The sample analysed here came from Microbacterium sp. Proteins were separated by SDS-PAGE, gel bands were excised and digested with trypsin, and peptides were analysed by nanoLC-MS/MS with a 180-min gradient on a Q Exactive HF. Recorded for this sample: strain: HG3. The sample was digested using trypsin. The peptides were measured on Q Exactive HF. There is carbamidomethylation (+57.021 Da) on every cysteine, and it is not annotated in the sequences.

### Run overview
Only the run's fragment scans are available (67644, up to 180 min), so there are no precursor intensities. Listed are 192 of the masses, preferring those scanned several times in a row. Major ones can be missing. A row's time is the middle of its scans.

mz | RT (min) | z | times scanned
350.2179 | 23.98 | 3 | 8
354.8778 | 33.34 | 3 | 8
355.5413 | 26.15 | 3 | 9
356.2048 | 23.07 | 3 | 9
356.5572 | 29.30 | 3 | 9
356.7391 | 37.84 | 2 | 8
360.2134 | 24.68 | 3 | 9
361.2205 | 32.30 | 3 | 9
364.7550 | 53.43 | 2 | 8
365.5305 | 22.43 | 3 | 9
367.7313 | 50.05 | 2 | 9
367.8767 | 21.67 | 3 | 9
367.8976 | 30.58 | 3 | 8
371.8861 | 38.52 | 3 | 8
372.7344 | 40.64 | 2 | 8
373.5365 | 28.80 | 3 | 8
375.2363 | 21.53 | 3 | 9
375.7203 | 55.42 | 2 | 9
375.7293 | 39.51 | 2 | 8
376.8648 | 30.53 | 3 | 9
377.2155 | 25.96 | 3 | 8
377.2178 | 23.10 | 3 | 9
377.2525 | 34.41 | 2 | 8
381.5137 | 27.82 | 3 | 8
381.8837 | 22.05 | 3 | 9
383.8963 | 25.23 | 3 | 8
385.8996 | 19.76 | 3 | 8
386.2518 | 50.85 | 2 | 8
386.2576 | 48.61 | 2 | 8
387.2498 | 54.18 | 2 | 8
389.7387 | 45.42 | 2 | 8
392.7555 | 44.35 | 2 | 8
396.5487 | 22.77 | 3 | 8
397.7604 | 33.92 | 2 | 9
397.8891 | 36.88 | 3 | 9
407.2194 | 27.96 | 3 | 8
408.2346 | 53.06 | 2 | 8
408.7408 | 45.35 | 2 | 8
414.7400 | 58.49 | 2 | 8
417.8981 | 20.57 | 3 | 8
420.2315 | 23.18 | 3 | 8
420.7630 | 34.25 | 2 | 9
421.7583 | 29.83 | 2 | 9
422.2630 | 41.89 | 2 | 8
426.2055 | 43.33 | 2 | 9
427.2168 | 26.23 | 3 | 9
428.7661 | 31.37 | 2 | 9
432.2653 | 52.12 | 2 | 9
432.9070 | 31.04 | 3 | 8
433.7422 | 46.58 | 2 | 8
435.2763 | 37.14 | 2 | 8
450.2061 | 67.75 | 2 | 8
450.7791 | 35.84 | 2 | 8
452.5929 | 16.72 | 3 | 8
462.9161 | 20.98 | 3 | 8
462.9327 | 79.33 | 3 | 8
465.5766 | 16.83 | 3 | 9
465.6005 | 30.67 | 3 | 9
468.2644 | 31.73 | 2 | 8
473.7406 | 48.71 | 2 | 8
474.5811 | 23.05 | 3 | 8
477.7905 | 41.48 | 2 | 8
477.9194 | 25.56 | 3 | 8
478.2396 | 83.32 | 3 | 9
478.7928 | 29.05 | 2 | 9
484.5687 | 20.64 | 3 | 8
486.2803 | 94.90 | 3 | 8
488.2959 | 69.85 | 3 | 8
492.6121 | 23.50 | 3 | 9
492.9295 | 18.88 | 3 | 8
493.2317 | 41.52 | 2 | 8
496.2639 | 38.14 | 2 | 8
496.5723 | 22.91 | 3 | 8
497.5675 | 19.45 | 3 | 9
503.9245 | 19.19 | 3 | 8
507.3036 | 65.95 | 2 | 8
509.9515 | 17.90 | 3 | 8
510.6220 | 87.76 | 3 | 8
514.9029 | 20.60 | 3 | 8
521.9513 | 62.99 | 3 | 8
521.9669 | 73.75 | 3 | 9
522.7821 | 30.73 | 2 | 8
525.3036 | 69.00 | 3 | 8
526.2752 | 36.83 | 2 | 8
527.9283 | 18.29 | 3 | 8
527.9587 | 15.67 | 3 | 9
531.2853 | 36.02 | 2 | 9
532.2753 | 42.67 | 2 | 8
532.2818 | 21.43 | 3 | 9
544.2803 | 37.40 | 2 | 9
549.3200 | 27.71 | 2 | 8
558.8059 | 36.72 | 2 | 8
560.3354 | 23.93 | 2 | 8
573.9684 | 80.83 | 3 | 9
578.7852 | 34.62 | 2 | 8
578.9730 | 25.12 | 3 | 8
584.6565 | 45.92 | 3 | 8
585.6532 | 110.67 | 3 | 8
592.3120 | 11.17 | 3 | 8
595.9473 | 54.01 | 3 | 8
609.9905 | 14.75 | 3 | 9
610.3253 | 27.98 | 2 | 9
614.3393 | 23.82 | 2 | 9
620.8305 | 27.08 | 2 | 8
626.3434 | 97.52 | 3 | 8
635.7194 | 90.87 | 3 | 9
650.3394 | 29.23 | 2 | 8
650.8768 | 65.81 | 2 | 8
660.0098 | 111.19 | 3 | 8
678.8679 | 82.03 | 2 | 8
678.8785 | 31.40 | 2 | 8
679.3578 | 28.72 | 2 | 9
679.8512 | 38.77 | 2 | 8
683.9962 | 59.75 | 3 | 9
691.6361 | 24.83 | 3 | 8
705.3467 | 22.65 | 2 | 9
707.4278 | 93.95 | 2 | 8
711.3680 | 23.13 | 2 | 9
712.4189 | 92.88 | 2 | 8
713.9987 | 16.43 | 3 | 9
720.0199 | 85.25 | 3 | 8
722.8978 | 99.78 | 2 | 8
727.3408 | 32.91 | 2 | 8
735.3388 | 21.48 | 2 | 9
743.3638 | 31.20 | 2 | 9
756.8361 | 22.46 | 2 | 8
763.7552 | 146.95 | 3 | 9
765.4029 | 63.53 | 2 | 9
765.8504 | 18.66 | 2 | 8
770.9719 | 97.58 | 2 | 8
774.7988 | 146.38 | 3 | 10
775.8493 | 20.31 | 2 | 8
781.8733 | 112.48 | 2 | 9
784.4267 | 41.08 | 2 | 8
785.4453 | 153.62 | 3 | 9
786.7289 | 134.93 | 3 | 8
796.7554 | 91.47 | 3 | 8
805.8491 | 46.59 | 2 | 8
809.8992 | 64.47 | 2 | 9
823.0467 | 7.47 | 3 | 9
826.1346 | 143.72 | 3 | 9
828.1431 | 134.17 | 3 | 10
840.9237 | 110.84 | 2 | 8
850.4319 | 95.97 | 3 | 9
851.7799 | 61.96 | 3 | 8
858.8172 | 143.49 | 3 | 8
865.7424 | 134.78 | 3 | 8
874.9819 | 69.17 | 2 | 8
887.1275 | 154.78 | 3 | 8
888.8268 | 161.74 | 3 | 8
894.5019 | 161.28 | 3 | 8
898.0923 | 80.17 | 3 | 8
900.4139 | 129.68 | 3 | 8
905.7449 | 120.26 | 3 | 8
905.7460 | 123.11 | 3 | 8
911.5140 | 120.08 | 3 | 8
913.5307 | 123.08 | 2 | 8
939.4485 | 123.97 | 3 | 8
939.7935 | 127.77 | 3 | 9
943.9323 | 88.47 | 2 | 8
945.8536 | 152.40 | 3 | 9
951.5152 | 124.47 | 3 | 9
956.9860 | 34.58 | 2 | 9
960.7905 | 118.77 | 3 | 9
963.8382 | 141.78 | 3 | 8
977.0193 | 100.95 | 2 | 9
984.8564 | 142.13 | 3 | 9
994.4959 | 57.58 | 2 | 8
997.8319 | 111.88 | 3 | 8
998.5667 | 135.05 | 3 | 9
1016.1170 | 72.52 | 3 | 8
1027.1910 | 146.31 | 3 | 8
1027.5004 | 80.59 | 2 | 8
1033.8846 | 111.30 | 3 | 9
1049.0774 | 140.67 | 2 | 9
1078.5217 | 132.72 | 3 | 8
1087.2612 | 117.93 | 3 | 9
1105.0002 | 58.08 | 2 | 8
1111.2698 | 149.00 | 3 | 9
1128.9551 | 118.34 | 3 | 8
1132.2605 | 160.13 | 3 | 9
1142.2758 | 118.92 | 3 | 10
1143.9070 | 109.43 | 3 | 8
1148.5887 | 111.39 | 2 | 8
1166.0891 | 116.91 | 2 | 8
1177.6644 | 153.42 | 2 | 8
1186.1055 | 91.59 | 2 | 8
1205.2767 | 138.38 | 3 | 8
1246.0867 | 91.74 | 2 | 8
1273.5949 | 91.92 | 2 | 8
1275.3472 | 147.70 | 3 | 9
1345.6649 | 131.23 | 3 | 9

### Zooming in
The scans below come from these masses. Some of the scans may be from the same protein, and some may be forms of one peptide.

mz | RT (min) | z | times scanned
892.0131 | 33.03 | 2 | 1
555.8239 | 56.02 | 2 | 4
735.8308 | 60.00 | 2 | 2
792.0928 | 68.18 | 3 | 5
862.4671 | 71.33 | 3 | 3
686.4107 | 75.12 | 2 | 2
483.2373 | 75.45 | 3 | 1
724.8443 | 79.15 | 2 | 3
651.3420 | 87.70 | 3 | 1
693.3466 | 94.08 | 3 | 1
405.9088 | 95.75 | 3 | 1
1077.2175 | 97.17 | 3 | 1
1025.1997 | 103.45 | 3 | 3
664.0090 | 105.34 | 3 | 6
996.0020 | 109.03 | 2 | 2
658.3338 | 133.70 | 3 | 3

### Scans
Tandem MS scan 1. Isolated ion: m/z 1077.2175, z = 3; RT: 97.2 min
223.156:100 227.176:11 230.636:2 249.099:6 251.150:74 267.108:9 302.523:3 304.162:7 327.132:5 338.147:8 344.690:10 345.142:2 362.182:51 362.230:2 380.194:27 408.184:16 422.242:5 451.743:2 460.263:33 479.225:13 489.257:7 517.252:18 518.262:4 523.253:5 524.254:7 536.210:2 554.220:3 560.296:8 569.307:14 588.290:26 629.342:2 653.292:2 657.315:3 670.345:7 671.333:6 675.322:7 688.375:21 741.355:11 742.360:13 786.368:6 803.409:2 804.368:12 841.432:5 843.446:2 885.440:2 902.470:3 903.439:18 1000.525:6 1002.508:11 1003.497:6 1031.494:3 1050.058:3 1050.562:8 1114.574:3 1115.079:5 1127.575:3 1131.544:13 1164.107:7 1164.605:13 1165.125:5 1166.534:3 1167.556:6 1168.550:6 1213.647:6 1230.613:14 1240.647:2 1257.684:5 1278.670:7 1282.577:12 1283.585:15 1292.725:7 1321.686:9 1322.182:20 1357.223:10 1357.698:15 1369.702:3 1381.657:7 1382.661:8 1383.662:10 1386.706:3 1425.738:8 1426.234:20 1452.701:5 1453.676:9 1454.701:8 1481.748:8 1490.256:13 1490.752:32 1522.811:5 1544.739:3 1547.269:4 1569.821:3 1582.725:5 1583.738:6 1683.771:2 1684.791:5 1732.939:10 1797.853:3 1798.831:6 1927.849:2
ID: HIEHASEVVEVGQEVTVEILEVDLDRER
Posterior probability: 0.99
Marked peaks: a_2 = 223.156, internal-IL = 227.176, y_3++ = 230.636, internal-EH-H2O = 249.099, b_2 = 251.150, internal-EH = 267.108, y_2 = 304.162, internal-EHA = 338.147, y_5++ = 344.690, b_3-H2O = 362.182, b_3 = 380.194, y_7++ = 451.743, y_3 = 460.263, a_4 = 489.257, b_4 = 517.252, a_5 = 560.296, b_5 = 588.290, y_10++ = 629.342, b_6-H2O = 657.315, b_6 = 675.322, y_5 = 688.375, b_7-H2O = 786.368, y_6 = 803.409, b_7 = 804.368, y_14++ = 843.446, y_7-NH3 = 885.440, y_7 = 902.470, b_8 = 903.439, y_17++ = 1000.525, b_9 = 1002.508, y_18++ = 1050.058, y_19++ = 1114.574, y_19++ iso1 = 1115.079, y_9-NH3 = 1127.575, b_10 = 1131.544, y_20++ = 1164.107, b_21++ = 1164.605, y_21++ = 1213.647, b_11 = 1230.613, y_10-NH3 = 1240.647, y_10 = 1257.684, y_23++ = 1321.686, y_23++ iso1 = 1322.182, y_24++ = 1357.223, y_11-NH3 = 1369.702, y_11 = 1386.706, y_25++ = 1425.738, y_25++ iso1 = 1426.234, y_26-NH3++ = 1481.748, y_26++ = 1490.256, y_26++ iso1 = 1490.752, b_14 = 1544.739, y_13-NH3 = 1569.821

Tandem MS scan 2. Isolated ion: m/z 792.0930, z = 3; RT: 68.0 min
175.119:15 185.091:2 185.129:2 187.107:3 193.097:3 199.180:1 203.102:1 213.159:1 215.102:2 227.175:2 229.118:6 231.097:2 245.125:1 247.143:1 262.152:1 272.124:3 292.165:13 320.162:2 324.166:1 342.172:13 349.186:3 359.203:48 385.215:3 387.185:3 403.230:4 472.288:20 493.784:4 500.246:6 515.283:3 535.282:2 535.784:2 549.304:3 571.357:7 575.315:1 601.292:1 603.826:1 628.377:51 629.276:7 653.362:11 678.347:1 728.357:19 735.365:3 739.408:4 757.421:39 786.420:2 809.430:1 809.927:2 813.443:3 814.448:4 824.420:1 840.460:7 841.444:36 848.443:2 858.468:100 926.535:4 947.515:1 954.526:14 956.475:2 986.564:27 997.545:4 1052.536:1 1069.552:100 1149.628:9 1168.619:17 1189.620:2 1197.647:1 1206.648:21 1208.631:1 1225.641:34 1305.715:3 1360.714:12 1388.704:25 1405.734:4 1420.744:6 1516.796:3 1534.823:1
ID: IDRDEVLLDVGYKTEGVIPSR
Posterior probability: 0.99
Marked peaks: y_1 = 175.119, internal-PS = 185.091, internal-DV-CO = 187.107, internal-LL-CO = 199.180, internal-TE-CO = 203.102, internal-VL = 213.159, internal-DV = 215.102, internal-LL = 227.175, b_2 = 229.118, internal-TE = 231.097, y_2-NH3 = 245.125, y_2 = 262.152, internal-DVG = 272.124, internal-YK = 292.165, internal-VGY = 320.162, internal-GYK = 349.186, y_3 = 359.203, b_3 = 385.215, internal-TEGV = 387.185, y_4 = 472.288, y_9++ = 493.784, b_4 = 500.246, b_9++ = 535.282, b_9++ iso1 = 535.784, y_5 = 571.357, y_10++ = 575.315, y_11++ = 603.826, y_6 = 628.377, y_12++ = 653.362, b_6 = 728.357, y_7-H2O = 739.408, y_7 = 757.421, prec-NH3+++ = 786.420, b_14++ = 809.430, b_14++ iso1 = 809.927, a_7 = 813.443, a_7 iso1 = 814.448, b_7-NH3 = 824.420, y_8-H2O = 840.460, b_7 = 841.444, y_8 = 858.468, a_8 = 926.535, b_8 = 954.526, y_9 = 986.564, b_9 = 1069.552, y_10 = 1149.628, b_10 = 1168.619, y_11-NH3 = 1189.620, a_11 = 1197.647, y_11 = 1206.648, b_11 = 1225.641, y_12 = 1305.715, a_12 = 1360.714, b_12 = 1388.704, y_13 = 1420.744, b_13 = 1516.796

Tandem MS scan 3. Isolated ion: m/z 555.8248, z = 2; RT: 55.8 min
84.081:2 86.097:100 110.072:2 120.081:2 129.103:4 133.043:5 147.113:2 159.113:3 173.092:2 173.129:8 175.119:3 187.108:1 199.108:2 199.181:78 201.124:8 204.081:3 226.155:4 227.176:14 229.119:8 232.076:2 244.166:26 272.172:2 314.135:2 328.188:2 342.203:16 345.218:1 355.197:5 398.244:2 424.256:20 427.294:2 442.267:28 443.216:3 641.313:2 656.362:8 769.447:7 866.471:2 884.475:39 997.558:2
ID: LIDIVDPTPK
Posterior probability: 0.99
Marked peaks: Imm-K-NH3 = 84.081, Imm-L/I = 86.097, y_1-H2O = 129.103, y_1 = 147.113, internal-PT = 199.108, a_2 = 199.181, internal-ID-CO = 201.124, y_2-H2O = 226.155, b_2 = 227.176, internal-ID = 229.119, y_2 = 244.166, internal-DPT = 314.135, y_3-NH3 = 328.188, b_3 = 342.203, y_3 = 345.218, y_4-H2O = 424.256, y_4 = 442.267, internal-DIVD = 443.216, y_6 = 656.362, y_7 = 769.447, y_8-H2O = 866.471, y_8 = 884.475, y_9 = 997.558

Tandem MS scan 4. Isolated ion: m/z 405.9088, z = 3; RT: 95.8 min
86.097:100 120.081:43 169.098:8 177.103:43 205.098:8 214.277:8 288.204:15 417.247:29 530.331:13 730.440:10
ID: GFLPASLIELR
Posterior probability: 0.99
Marked peaks: Imm-L/I = 86.097, Imm-F = 120.081, internal-PA = 169.098, a_2 = 177.103, b_2 = 205.098, y_2 = 288.204, y_3 = 417.247, y_4 = 530.331

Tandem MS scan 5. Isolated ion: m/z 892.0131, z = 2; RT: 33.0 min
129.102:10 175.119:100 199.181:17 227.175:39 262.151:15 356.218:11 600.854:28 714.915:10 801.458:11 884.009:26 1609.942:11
ID: ILELDKNRNNVVLSR
Posterior probability: 0.90
Marked peaks: y_1 = 175.119, a_2 = 199.181, b_2 = 227.175, y_2 = 262.151, b_3 = 356.218, y_7 = 801.458

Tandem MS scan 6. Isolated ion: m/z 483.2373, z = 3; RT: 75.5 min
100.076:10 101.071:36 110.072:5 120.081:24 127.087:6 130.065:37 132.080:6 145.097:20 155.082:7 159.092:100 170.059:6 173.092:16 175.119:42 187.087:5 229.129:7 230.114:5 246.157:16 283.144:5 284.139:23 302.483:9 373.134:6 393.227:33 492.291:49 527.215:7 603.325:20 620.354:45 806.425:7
ID: ATQEDPWQVFAR
Posterior probability: 0.99
Marked peaks: Imm-Q = 101.071, Imm-F = 120.081, a_2 = 145.097, b_2-H2O = 155.082, Imm-W = 159.092, b_2 = 173.092, y_1 = 175.119, y_2-NH3 = 229.129, internal-TQ = 230.114, y_2 = 246.157, b_3-H2O = 283.144, internal-PW = 284.139, internal-QED = 373.134, y_3 = 393.227, y_4 = 492.291, b_5-H2O = 527.215, y_5-NH3 = 603.325, y_5 = 620.354, y_6 = 806.425

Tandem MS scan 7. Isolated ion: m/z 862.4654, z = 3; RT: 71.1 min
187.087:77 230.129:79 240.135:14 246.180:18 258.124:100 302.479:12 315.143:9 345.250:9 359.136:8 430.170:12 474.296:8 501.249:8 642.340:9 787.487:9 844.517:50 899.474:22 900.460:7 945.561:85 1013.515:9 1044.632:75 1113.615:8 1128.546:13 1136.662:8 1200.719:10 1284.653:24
ID: AWGDVEKIKENDGVVTGTVIEVVK
Posterior probability: 0.99
Marked peaks: a_2 = 230.129, y_2 = 246.180, b_2 = 258.124, b_3 = 315.143, y_3 = 345.250, internal-WGD = 359.136, b_4 = 430.170, y_4 = 474.296, y_7 = 787.487, y_8 = 844.517, b_8 = 899.474, y_9 = 945.561, y_10 = 1044.632, y_12 = 1200.719

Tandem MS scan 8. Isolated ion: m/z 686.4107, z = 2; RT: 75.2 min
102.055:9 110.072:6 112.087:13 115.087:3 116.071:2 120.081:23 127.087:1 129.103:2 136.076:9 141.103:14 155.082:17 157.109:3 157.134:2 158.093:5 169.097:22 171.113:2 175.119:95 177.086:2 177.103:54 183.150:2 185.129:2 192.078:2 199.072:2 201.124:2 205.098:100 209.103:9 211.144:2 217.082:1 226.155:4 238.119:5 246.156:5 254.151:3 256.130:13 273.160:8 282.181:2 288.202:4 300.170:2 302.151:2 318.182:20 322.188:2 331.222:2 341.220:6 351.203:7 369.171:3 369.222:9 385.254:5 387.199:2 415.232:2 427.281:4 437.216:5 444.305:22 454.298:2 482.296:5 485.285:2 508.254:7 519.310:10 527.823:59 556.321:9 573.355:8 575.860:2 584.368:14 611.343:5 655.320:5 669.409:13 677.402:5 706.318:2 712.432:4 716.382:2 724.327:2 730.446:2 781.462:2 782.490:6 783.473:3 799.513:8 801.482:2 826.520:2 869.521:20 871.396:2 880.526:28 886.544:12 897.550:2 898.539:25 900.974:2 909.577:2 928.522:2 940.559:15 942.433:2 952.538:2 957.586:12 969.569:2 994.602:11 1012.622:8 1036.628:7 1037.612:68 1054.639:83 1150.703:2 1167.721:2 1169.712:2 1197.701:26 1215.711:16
ID: GFLPASLIELRR
Posterior probability: 0.99
Marked peaks: Imm-E = 102.055, Imm-R-NH3 = 112.087, Imm-F = 120.081, internal-PA-CO = 141.103, y_1-H2O = 157.109, y_1-NH3 = 158.093, internal-PA = 169.097, y_1 = 175.119, a_2 = 177.103, internal-LP-CO = 183.150, internal-SL = 201.124, b_2 = 205.098, internal-LP = 211.144, internal-PAS-H2O = 238.119, internal-PAS = 256.130, internal-LPA = 282.181, b_3-H2O = 300.170, b_3 = 318.182, y_2 = 331.222, b_4 = 415.232, y_3-NH3 = 427.281, y_3 = 444.305, internal-PASLI = 482.296, y_9-NH3++ = 519.310, y_9++ = 527.823, y_4-NH3 = 556.321, y_10++ = 584.368, internal-PASLIE = 611.343, y_5-NH3 = 669.409, prec-H2O++ = 677.402, b_8-H2O = 781.462, y_6-NH3 = 782.490, y_6 = 799.513, y_7-NH3 = 869.521, y_7 = 886.544, b_9 = 928.522, y_8-NH3 = 940.559, y_8 = 957.586, y_9-H2O = 1036.628, y_9-NH3 = 1037.612, y_9 = 1054.639, y_10-NH3 = 1150.703, y_10 = 1167.721, a_11 = 1169.712, b_11 = 1197.701

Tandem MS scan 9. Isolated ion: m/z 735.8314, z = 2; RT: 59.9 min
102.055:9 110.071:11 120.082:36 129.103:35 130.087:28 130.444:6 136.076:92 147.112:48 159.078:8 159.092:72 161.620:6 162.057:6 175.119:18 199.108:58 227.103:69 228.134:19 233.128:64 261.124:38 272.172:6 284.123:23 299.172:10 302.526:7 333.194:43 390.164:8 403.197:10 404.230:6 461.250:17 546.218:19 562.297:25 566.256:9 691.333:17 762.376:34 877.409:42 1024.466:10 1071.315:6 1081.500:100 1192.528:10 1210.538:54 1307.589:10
ID: YPEGFDAETGAWK
Posterior probability: 0.99
Marked peaks: Imm-E = 102.055, Imm-F = 120.082, y_1-H2O = 129.103, y_1-NH3 = 130.087, Imm-Y = 136.076, y_1 = 147.112, Imm-W = 159.092, internal-PE-CO = 199.108, internal-PE = 227.103, a_2 = 233.128, b_2 = 261.124, internal-PEG = 284.123, y_2 = 333.194, b_3 = 390.164, y_3 = 404.230, y_4 = 461.250, internal-PEGFD = 546.218, y_5 = 562.297, y_6 = 691.333, y_7 = 762.376, y_8 = 877.409, y_9 = 1024.466, y_10 = 1081.500, y_11-H2O = 1192.528, y_11 = 1210.538, y_12 = 1307.589

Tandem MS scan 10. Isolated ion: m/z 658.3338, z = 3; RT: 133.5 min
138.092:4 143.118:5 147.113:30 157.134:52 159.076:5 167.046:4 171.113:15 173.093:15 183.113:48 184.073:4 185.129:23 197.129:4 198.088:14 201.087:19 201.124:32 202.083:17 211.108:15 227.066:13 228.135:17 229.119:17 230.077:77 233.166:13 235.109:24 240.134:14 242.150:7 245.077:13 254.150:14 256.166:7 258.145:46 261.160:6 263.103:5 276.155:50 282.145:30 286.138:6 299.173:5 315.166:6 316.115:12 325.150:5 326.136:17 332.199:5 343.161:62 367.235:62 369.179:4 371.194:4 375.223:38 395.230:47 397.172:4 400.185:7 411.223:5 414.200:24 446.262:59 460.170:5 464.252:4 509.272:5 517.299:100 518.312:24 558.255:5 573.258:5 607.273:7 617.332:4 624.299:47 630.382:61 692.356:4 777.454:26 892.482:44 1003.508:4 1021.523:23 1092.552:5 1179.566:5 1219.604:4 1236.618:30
ID: [Gln->pyro-Glu]-QVAINDIGSAEDFLAAVEK
Posterior probability: 0.99
Marked peaks: internal-VA-CO = 143.118, y_1 = 147.113, internal-AI-CO = 157.134, internal-SA = 159.076, internal-VA = 171.113, internal-AE-CO = 173.093, a_2 = 183.113, internal-AI = 185.129, internal-AE = 201.087, internal-DI-CO = 201.124, internal-ND-CO = 202.083, b_2 = 211.108, internal-ED-H2O = 227.066, internal-IN = 228.135, internal-DI = 229.119, internal-ND = 230.077, internal-FL-CO = 233.166, internal-DF-CO = 235.109, internal-AAV = 242.150, internal-ED = 245.077, a_3 = 254.150, internal-LAA = 256.166, y_2-H2O = 258.145, internal-FL = 261.160, internal-DF = 263.103, y_2 = 276.155, b_3 = 282.145, internal-DIG = 286.138, internal-AIN = 299.173, internal-AED = 316.115, internal-FLA = 332.199, internal-IND = 343.161, a_4 = 367.235, internal-AAVE = 371.194, y_3 = 375.223, b_4 = 395.230, internal-NDIG = 400.185, internal-AIND = 414.200, y_4 = 446.262, b_5 = 509.272, y_5 = 517.299, b_6-NH3 = 607.273, b_6 = 624.299, y_6 = 630.382, y_7 = 777.454, y_8 = 892.482, y_9-H2O = 1003.508, y_9 = 1021.523, y_10 = 1092.552, y_12 = 1236.618

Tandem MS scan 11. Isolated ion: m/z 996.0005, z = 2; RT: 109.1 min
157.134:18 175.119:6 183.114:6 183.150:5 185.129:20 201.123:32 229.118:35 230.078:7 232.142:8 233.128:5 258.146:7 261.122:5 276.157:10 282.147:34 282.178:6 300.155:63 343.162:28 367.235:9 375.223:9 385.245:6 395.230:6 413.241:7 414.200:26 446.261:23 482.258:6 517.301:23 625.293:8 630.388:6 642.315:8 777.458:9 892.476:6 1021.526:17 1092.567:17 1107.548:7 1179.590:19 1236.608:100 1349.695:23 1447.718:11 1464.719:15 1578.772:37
Compared with scan 10, the neutral mass is about 18.01 Da heavier. Recurring here: scan 10's y_4, y_5, y_6, y_7, y_8, y_9, y_10 and y_12. Shifted by that mass: that scan's b_2 to 229.118, b_3 to 300.155, b_4 to 413.241, b_6 to 642.315.
ID: Q[Deamidated]VAINDIGSAEDFLAAVEK
Posterior probability: 0.99
Marked peaks: internal-AI-CO = 157.134, internal-AI = 185.129, a_2 = 201.123, b_2 = 229.118, internal-ND = 230.078, y_2-H2O = 258.146, y_2 = 276.157, b_3-H2O = 282.147, b_3 = 300.155, internal-IND = 343.162, y_3 = 375.223, a_4 = 385.245, b_4-H2O = 395.230, b_4 = 413.241, internal-AIND = 414.200, y_4 = 446.261, y_5 = 517.301, b_6-NH3 = 625.293, y_6 = 630.388, b_6 = 642.315, y_7 = 777.458, y_8 = 892.476, y_9 = 1021.526, y_10 = 1092.567, y_11 = 1179.590, y_12 = 1236.608, y_13 = 1349.695, y_14-NH3 = 1447.718, y_14 = 1464.719, y_15 = 1578.772

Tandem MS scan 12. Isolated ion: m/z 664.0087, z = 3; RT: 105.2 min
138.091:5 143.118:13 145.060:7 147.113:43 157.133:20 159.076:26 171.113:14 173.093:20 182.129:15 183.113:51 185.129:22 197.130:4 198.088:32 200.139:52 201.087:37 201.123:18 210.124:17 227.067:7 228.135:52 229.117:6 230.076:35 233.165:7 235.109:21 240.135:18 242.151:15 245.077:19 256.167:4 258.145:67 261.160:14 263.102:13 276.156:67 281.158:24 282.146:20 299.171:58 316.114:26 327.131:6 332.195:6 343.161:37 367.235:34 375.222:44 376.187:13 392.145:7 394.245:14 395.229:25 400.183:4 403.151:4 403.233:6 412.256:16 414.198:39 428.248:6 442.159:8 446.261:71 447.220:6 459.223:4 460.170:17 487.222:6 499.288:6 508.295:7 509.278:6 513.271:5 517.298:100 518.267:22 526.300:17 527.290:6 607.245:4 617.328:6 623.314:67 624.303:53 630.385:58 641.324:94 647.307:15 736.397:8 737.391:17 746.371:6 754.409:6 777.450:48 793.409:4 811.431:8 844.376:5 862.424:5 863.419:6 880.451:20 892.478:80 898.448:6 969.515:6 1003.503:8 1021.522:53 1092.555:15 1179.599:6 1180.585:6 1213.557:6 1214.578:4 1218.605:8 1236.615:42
Relative to scan 11, this peptide measures about 0.98 Da lighter. Shared peaks include scan 11's y_5, y_6, y_7, y_8, y_9, y_10, y_11 and y_12. Shifted by that mass: that scan's b_2 to 228.135, b_3 to 299.171, b_4 to 412.256, b_6 to 641.324.
ID: QVAINDIGSAEDFLAAVEK
Posterior probability: 0.99
Marked peaks: internal-VA-CO = 143.118, internal-GS = 145.060, y_1 = 147.113, internal-AI-CO = 157.133, internal-SA = 159.076, internal-VA = 171.113, internal-AE-CO = 173.093, internal-AI = 185.129, a_2 = 200.139, internal-AE = 201.087, internal-DI-CO = 201.123, b_2-H2O = 210.124, internal-ED-H2O = 227.067, b_2 = 228.135, internal-DI = 229.117, internal-ND = 230.076, internal-FL-CO = 233.165, internal-DF-CO = 235.109, internal-AAV = 242.151, internal-ED = 245.077, internal-LAA = 256.167, y_2-H2O = 258.145, internal-FL = 261.160, internal-DF = 263.102, y_2 = 276.156, b_3-H2O = 281.158, b_3-NH3 = 282.146, b_3 = 299.171, internal-AED = 316.114, internal-FLA = 332.195, internal-IND = 343.161, y_3 = 375.222, internal-DFL = 376.187, internal-EDF = 392.145, b_4-H2O = 394.245, b_4-NH3 = 395.229, internal-NDIG = 400.183, internal-FLAA = 403.233, b_4 = 412.256, internal-AIND = 414.198, y_4-H2O = 428.248, y_4 = 446.261, y_5-H2O = 499.288, b_5-H2O = 508.295, b_5-NH3 = 509.278, y_5 = 517.298, b_5 = 526.300, b_6-H2O = 623.314, b_6-NH3 = 624.303, y_6 = 630.385, b_6 = 641.324, b_7-H2O = 736.397, b_7-NH3 = 737.391, b_7 = 754.409, y_7 = 777.450, b_8 = 811.431, b_9-H2O = 880.451, y_8 = 892.478, y_9-H2O = 1003.503, y_9 = 1021.522, y_10 = 1092.555, y_11 = 1179.599, b_12 = 1213.557, y_12-H2O = 1218.605, y_12 = 1236.615

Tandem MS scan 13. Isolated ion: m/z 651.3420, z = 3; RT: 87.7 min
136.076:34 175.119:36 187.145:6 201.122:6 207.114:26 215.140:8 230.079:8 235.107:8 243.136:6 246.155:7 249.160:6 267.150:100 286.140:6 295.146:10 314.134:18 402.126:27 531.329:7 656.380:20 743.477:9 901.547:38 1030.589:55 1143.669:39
ID: FFNDGDIIEGTIVKIDR
Posterior probability: 0.90
Marked peaks: y_1 = 175.119, internal-TI-CO = 187.145, internal-TI = 215.140, internal-ND = 230.079, internal-IE = 243.136, a_2 = 267.150, internal-GDI = 286.140, b_2 = 295.146, internal-NDGD = 402.126, y_4 = 531.329, y_6 = 743.477, y_8 = 901.547, y_9 = 1030.589, y_10 = 1143.669

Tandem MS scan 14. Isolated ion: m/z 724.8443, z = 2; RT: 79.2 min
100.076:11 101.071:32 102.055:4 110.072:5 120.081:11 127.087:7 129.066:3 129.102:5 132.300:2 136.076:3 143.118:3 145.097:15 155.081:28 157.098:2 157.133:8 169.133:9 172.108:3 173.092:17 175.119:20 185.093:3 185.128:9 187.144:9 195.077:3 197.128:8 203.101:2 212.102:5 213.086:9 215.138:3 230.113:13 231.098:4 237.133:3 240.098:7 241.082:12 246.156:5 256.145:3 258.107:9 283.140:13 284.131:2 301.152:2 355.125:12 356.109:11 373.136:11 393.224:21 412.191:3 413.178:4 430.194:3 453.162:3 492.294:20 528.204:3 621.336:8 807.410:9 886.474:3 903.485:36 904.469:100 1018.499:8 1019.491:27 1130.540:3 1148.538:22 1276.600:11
Relative to scan 6, this peptide measures about 0.98 Da heavier. The peaks in common include scan 6's b_2, y_1, y_2, y_3 and y_4. Moved by the same mass: scan 6's y_5 to 621.336, y_6 to 807.410.
ID: ATQEDPWQ[Deamidated]VFAR
Posterior probability: 0.99
Marked peaks: Imm-Q = 101.071, Imm-E = 102.055, Imm-F = 120.081, a_2 = 145.097, b_2-H2O = 155.081, b_2 = 173.092, y_1 = 175.119, internal-DP-CO = 185.093, internal-TQ-H2O = 212.102, internal-DP = 213.086, internal-TQ = 230.113, internal-QE-H2O = 240.098, y_2 = 246.156, internal-QE = 258.107, b_3-H2O = 283.140, b_3 = 301.152, internal-QED-H2O = 355.125, internal-QED = 373.136, y_3 = 393.224, b_4 = 430.194, y_4 = 492.294, y_5 = 621.336, y_6 = 807.410, y_7 = 904.469, y_8 = 1019.491, y_9 = 1148.538, y_10 = 1276.600

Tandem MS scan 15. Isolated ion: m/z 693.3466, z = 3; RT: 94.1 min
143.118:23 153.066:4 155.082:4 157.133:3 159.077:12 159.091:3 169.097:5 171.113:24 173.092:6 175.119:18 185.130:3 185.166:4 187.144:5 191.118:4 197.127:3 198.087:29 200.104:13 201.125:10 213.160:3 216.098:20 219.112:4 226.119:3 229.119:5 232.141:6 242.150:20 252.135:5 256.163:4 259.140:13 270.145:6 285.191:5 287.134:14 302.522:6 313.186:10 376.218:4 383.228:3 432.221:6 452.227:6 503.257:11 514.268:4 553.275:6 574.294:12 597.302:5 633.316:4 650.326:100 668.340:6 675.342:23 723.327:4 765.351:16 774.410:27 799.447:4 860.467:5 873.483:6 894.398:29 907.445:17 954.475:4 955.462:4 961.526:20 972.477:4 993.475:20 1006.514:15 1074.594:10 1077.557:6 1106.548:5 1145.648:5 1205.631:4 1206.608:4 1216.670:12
ID: ASGAPATLMTALVEDPTGYGR
Posterior probability: 0.99
Marked peaks: internal-AT-H2O = 155.082, internal-AL-CO = 157.133, b_2 = 159.077, internal-AP = 169.097, internal-AT = 173.092, y_1 = 175.119, internal-AL = 185.130, internal-LV-CO = 185.166, b_3-H2O = 198.087, internal-VE-CO = 201.125, internal-LV = 213.160, b_3 = 216.098, internal-GAP = 226.119, internal-VE = 229.119, y_2 = 232.141, internal-PAT-H2O = 252.135, a_4 = 259.140, internal-PAT = 270.145, b_4 = 287.134, internal-PATL = 383.228, y_4 = 452.227, internal-PATLM = 514.268, y_5 = 553.275, y_6 = 650.326, y_7 = 765.351, y_8 = 894.398, b_11-H2O = 954.475, b_11 = 972.477, y_9 = 993.475, y_10 = 1106.548
Probable second peptide in the scan: DAWGHGVLAVAQVVTAAGAER [z=3] - y_4 = 432.221, y_5 = 503.257, y_6 = 574.294, y_7 = 675.342, b_7 = 723.327, y_8 = 774.410, y_9 = 873.483, b_9 = 907.445, b_10 = 1006.514

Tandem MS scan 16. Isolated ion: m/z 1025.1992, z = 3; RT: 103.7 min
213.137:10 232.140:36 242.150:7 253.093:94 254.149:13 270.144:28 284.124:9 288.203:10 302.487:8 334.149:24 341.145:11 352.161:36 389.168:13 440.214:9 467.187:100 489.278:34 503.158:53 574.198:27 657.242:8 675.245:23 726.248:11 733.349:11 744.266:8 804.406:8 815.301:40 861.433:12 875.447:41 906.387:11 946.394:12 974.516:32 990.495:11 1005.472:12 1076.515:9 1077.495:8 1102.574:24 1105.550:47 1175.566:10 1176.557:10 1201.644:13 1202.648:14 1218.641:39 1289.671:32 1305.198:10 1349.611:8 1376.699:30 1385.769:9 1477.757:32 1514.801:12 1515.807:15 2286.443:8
ID: HDVDPNEVVAVGDLVEALVLQKEDKEGR
Posterior probability: 0.99
Marked peaks: y_2 = 232.140, internal-LQ = 242.150, b_2 = 253.093, b_3-H2O = 334.149, internal-PNE = 341.145, b_3 = 352.161, internal-PNEV = 440.214, b_4 = 467.187, y_4 = 489.278, y_6 = 733.349, y_7 = 861.433, b_8 = 906.387, b_9 = 1005.472, b_10 = 1076.515, y_9 = 1102.574, b_11 = 1175.566, y_10 = 1201.644, y_10 iso1 = 1202.648, y_12 = 1385.769, y_13 = 1514.801, y_13 iso1 = 1515.807

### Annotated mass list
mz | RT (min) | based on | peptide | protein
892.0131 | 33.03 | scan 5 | ILELDKNRNNVVLSR | rpsA
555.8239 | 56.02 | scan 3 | LIDIVDPTPK | rpsJ
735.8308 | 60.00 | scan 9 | YPEGFDAETGAWK | rpsA
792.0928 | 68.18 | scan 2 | IDRDEVLLDVGYKTEGVIPSR | rpsA
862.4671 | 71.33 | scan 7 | AWGDVEKIKENDGVVTGTVIEVVK | rpsA
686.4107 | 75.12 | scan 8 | GFLPASLIELRR | rpsA
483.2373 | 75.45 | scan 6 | ATQEDPWQVFAR | rpsA
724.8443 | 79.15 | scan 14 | ATQEDPWQ[Deamidated]VFAR | rpsA
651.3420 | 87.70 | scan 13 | FFNDGDIIEGTIVKIDR | rpsA
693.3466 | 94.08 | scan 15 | ASGAPATLMTALVEDPTGYGR | -
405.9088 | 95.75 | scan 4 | GFLPASLIELR | rpsA
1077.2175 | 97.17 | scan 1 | HIEHASEVVEVGQEVTVEILEVDLDRER | rpsA
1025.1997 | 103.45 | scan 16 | HDVDPNEVVAVGDLVEALVLQKEDKEGR | rpsA
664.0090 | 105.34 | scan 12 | QVAINDIGSAEDFLAAVEK | rpsA
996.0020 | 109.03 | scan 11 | Q[Deamidated]VAINDIGSAEDFLAAVEK | rpsA
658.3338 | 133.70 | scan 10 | [Gln->pyro-Glu]-QVAINDIGSAEDFLAAVEK | rpsA

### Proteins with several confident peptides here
- Scans 1, 2, 4, 5, 6, 7, 8, 9, 10, 11, 12, 13, 14 and 16: 11 peptides of 30S ribosomal protein S1 (rpsA, A0ACD4B9M4, Microbacterium maritypicum). These scans cover residues 12-30, 34-68, 74-101, 114-137, 148-159, 175-189, 246-273, 280-291 and 397-409 of its 484 residues.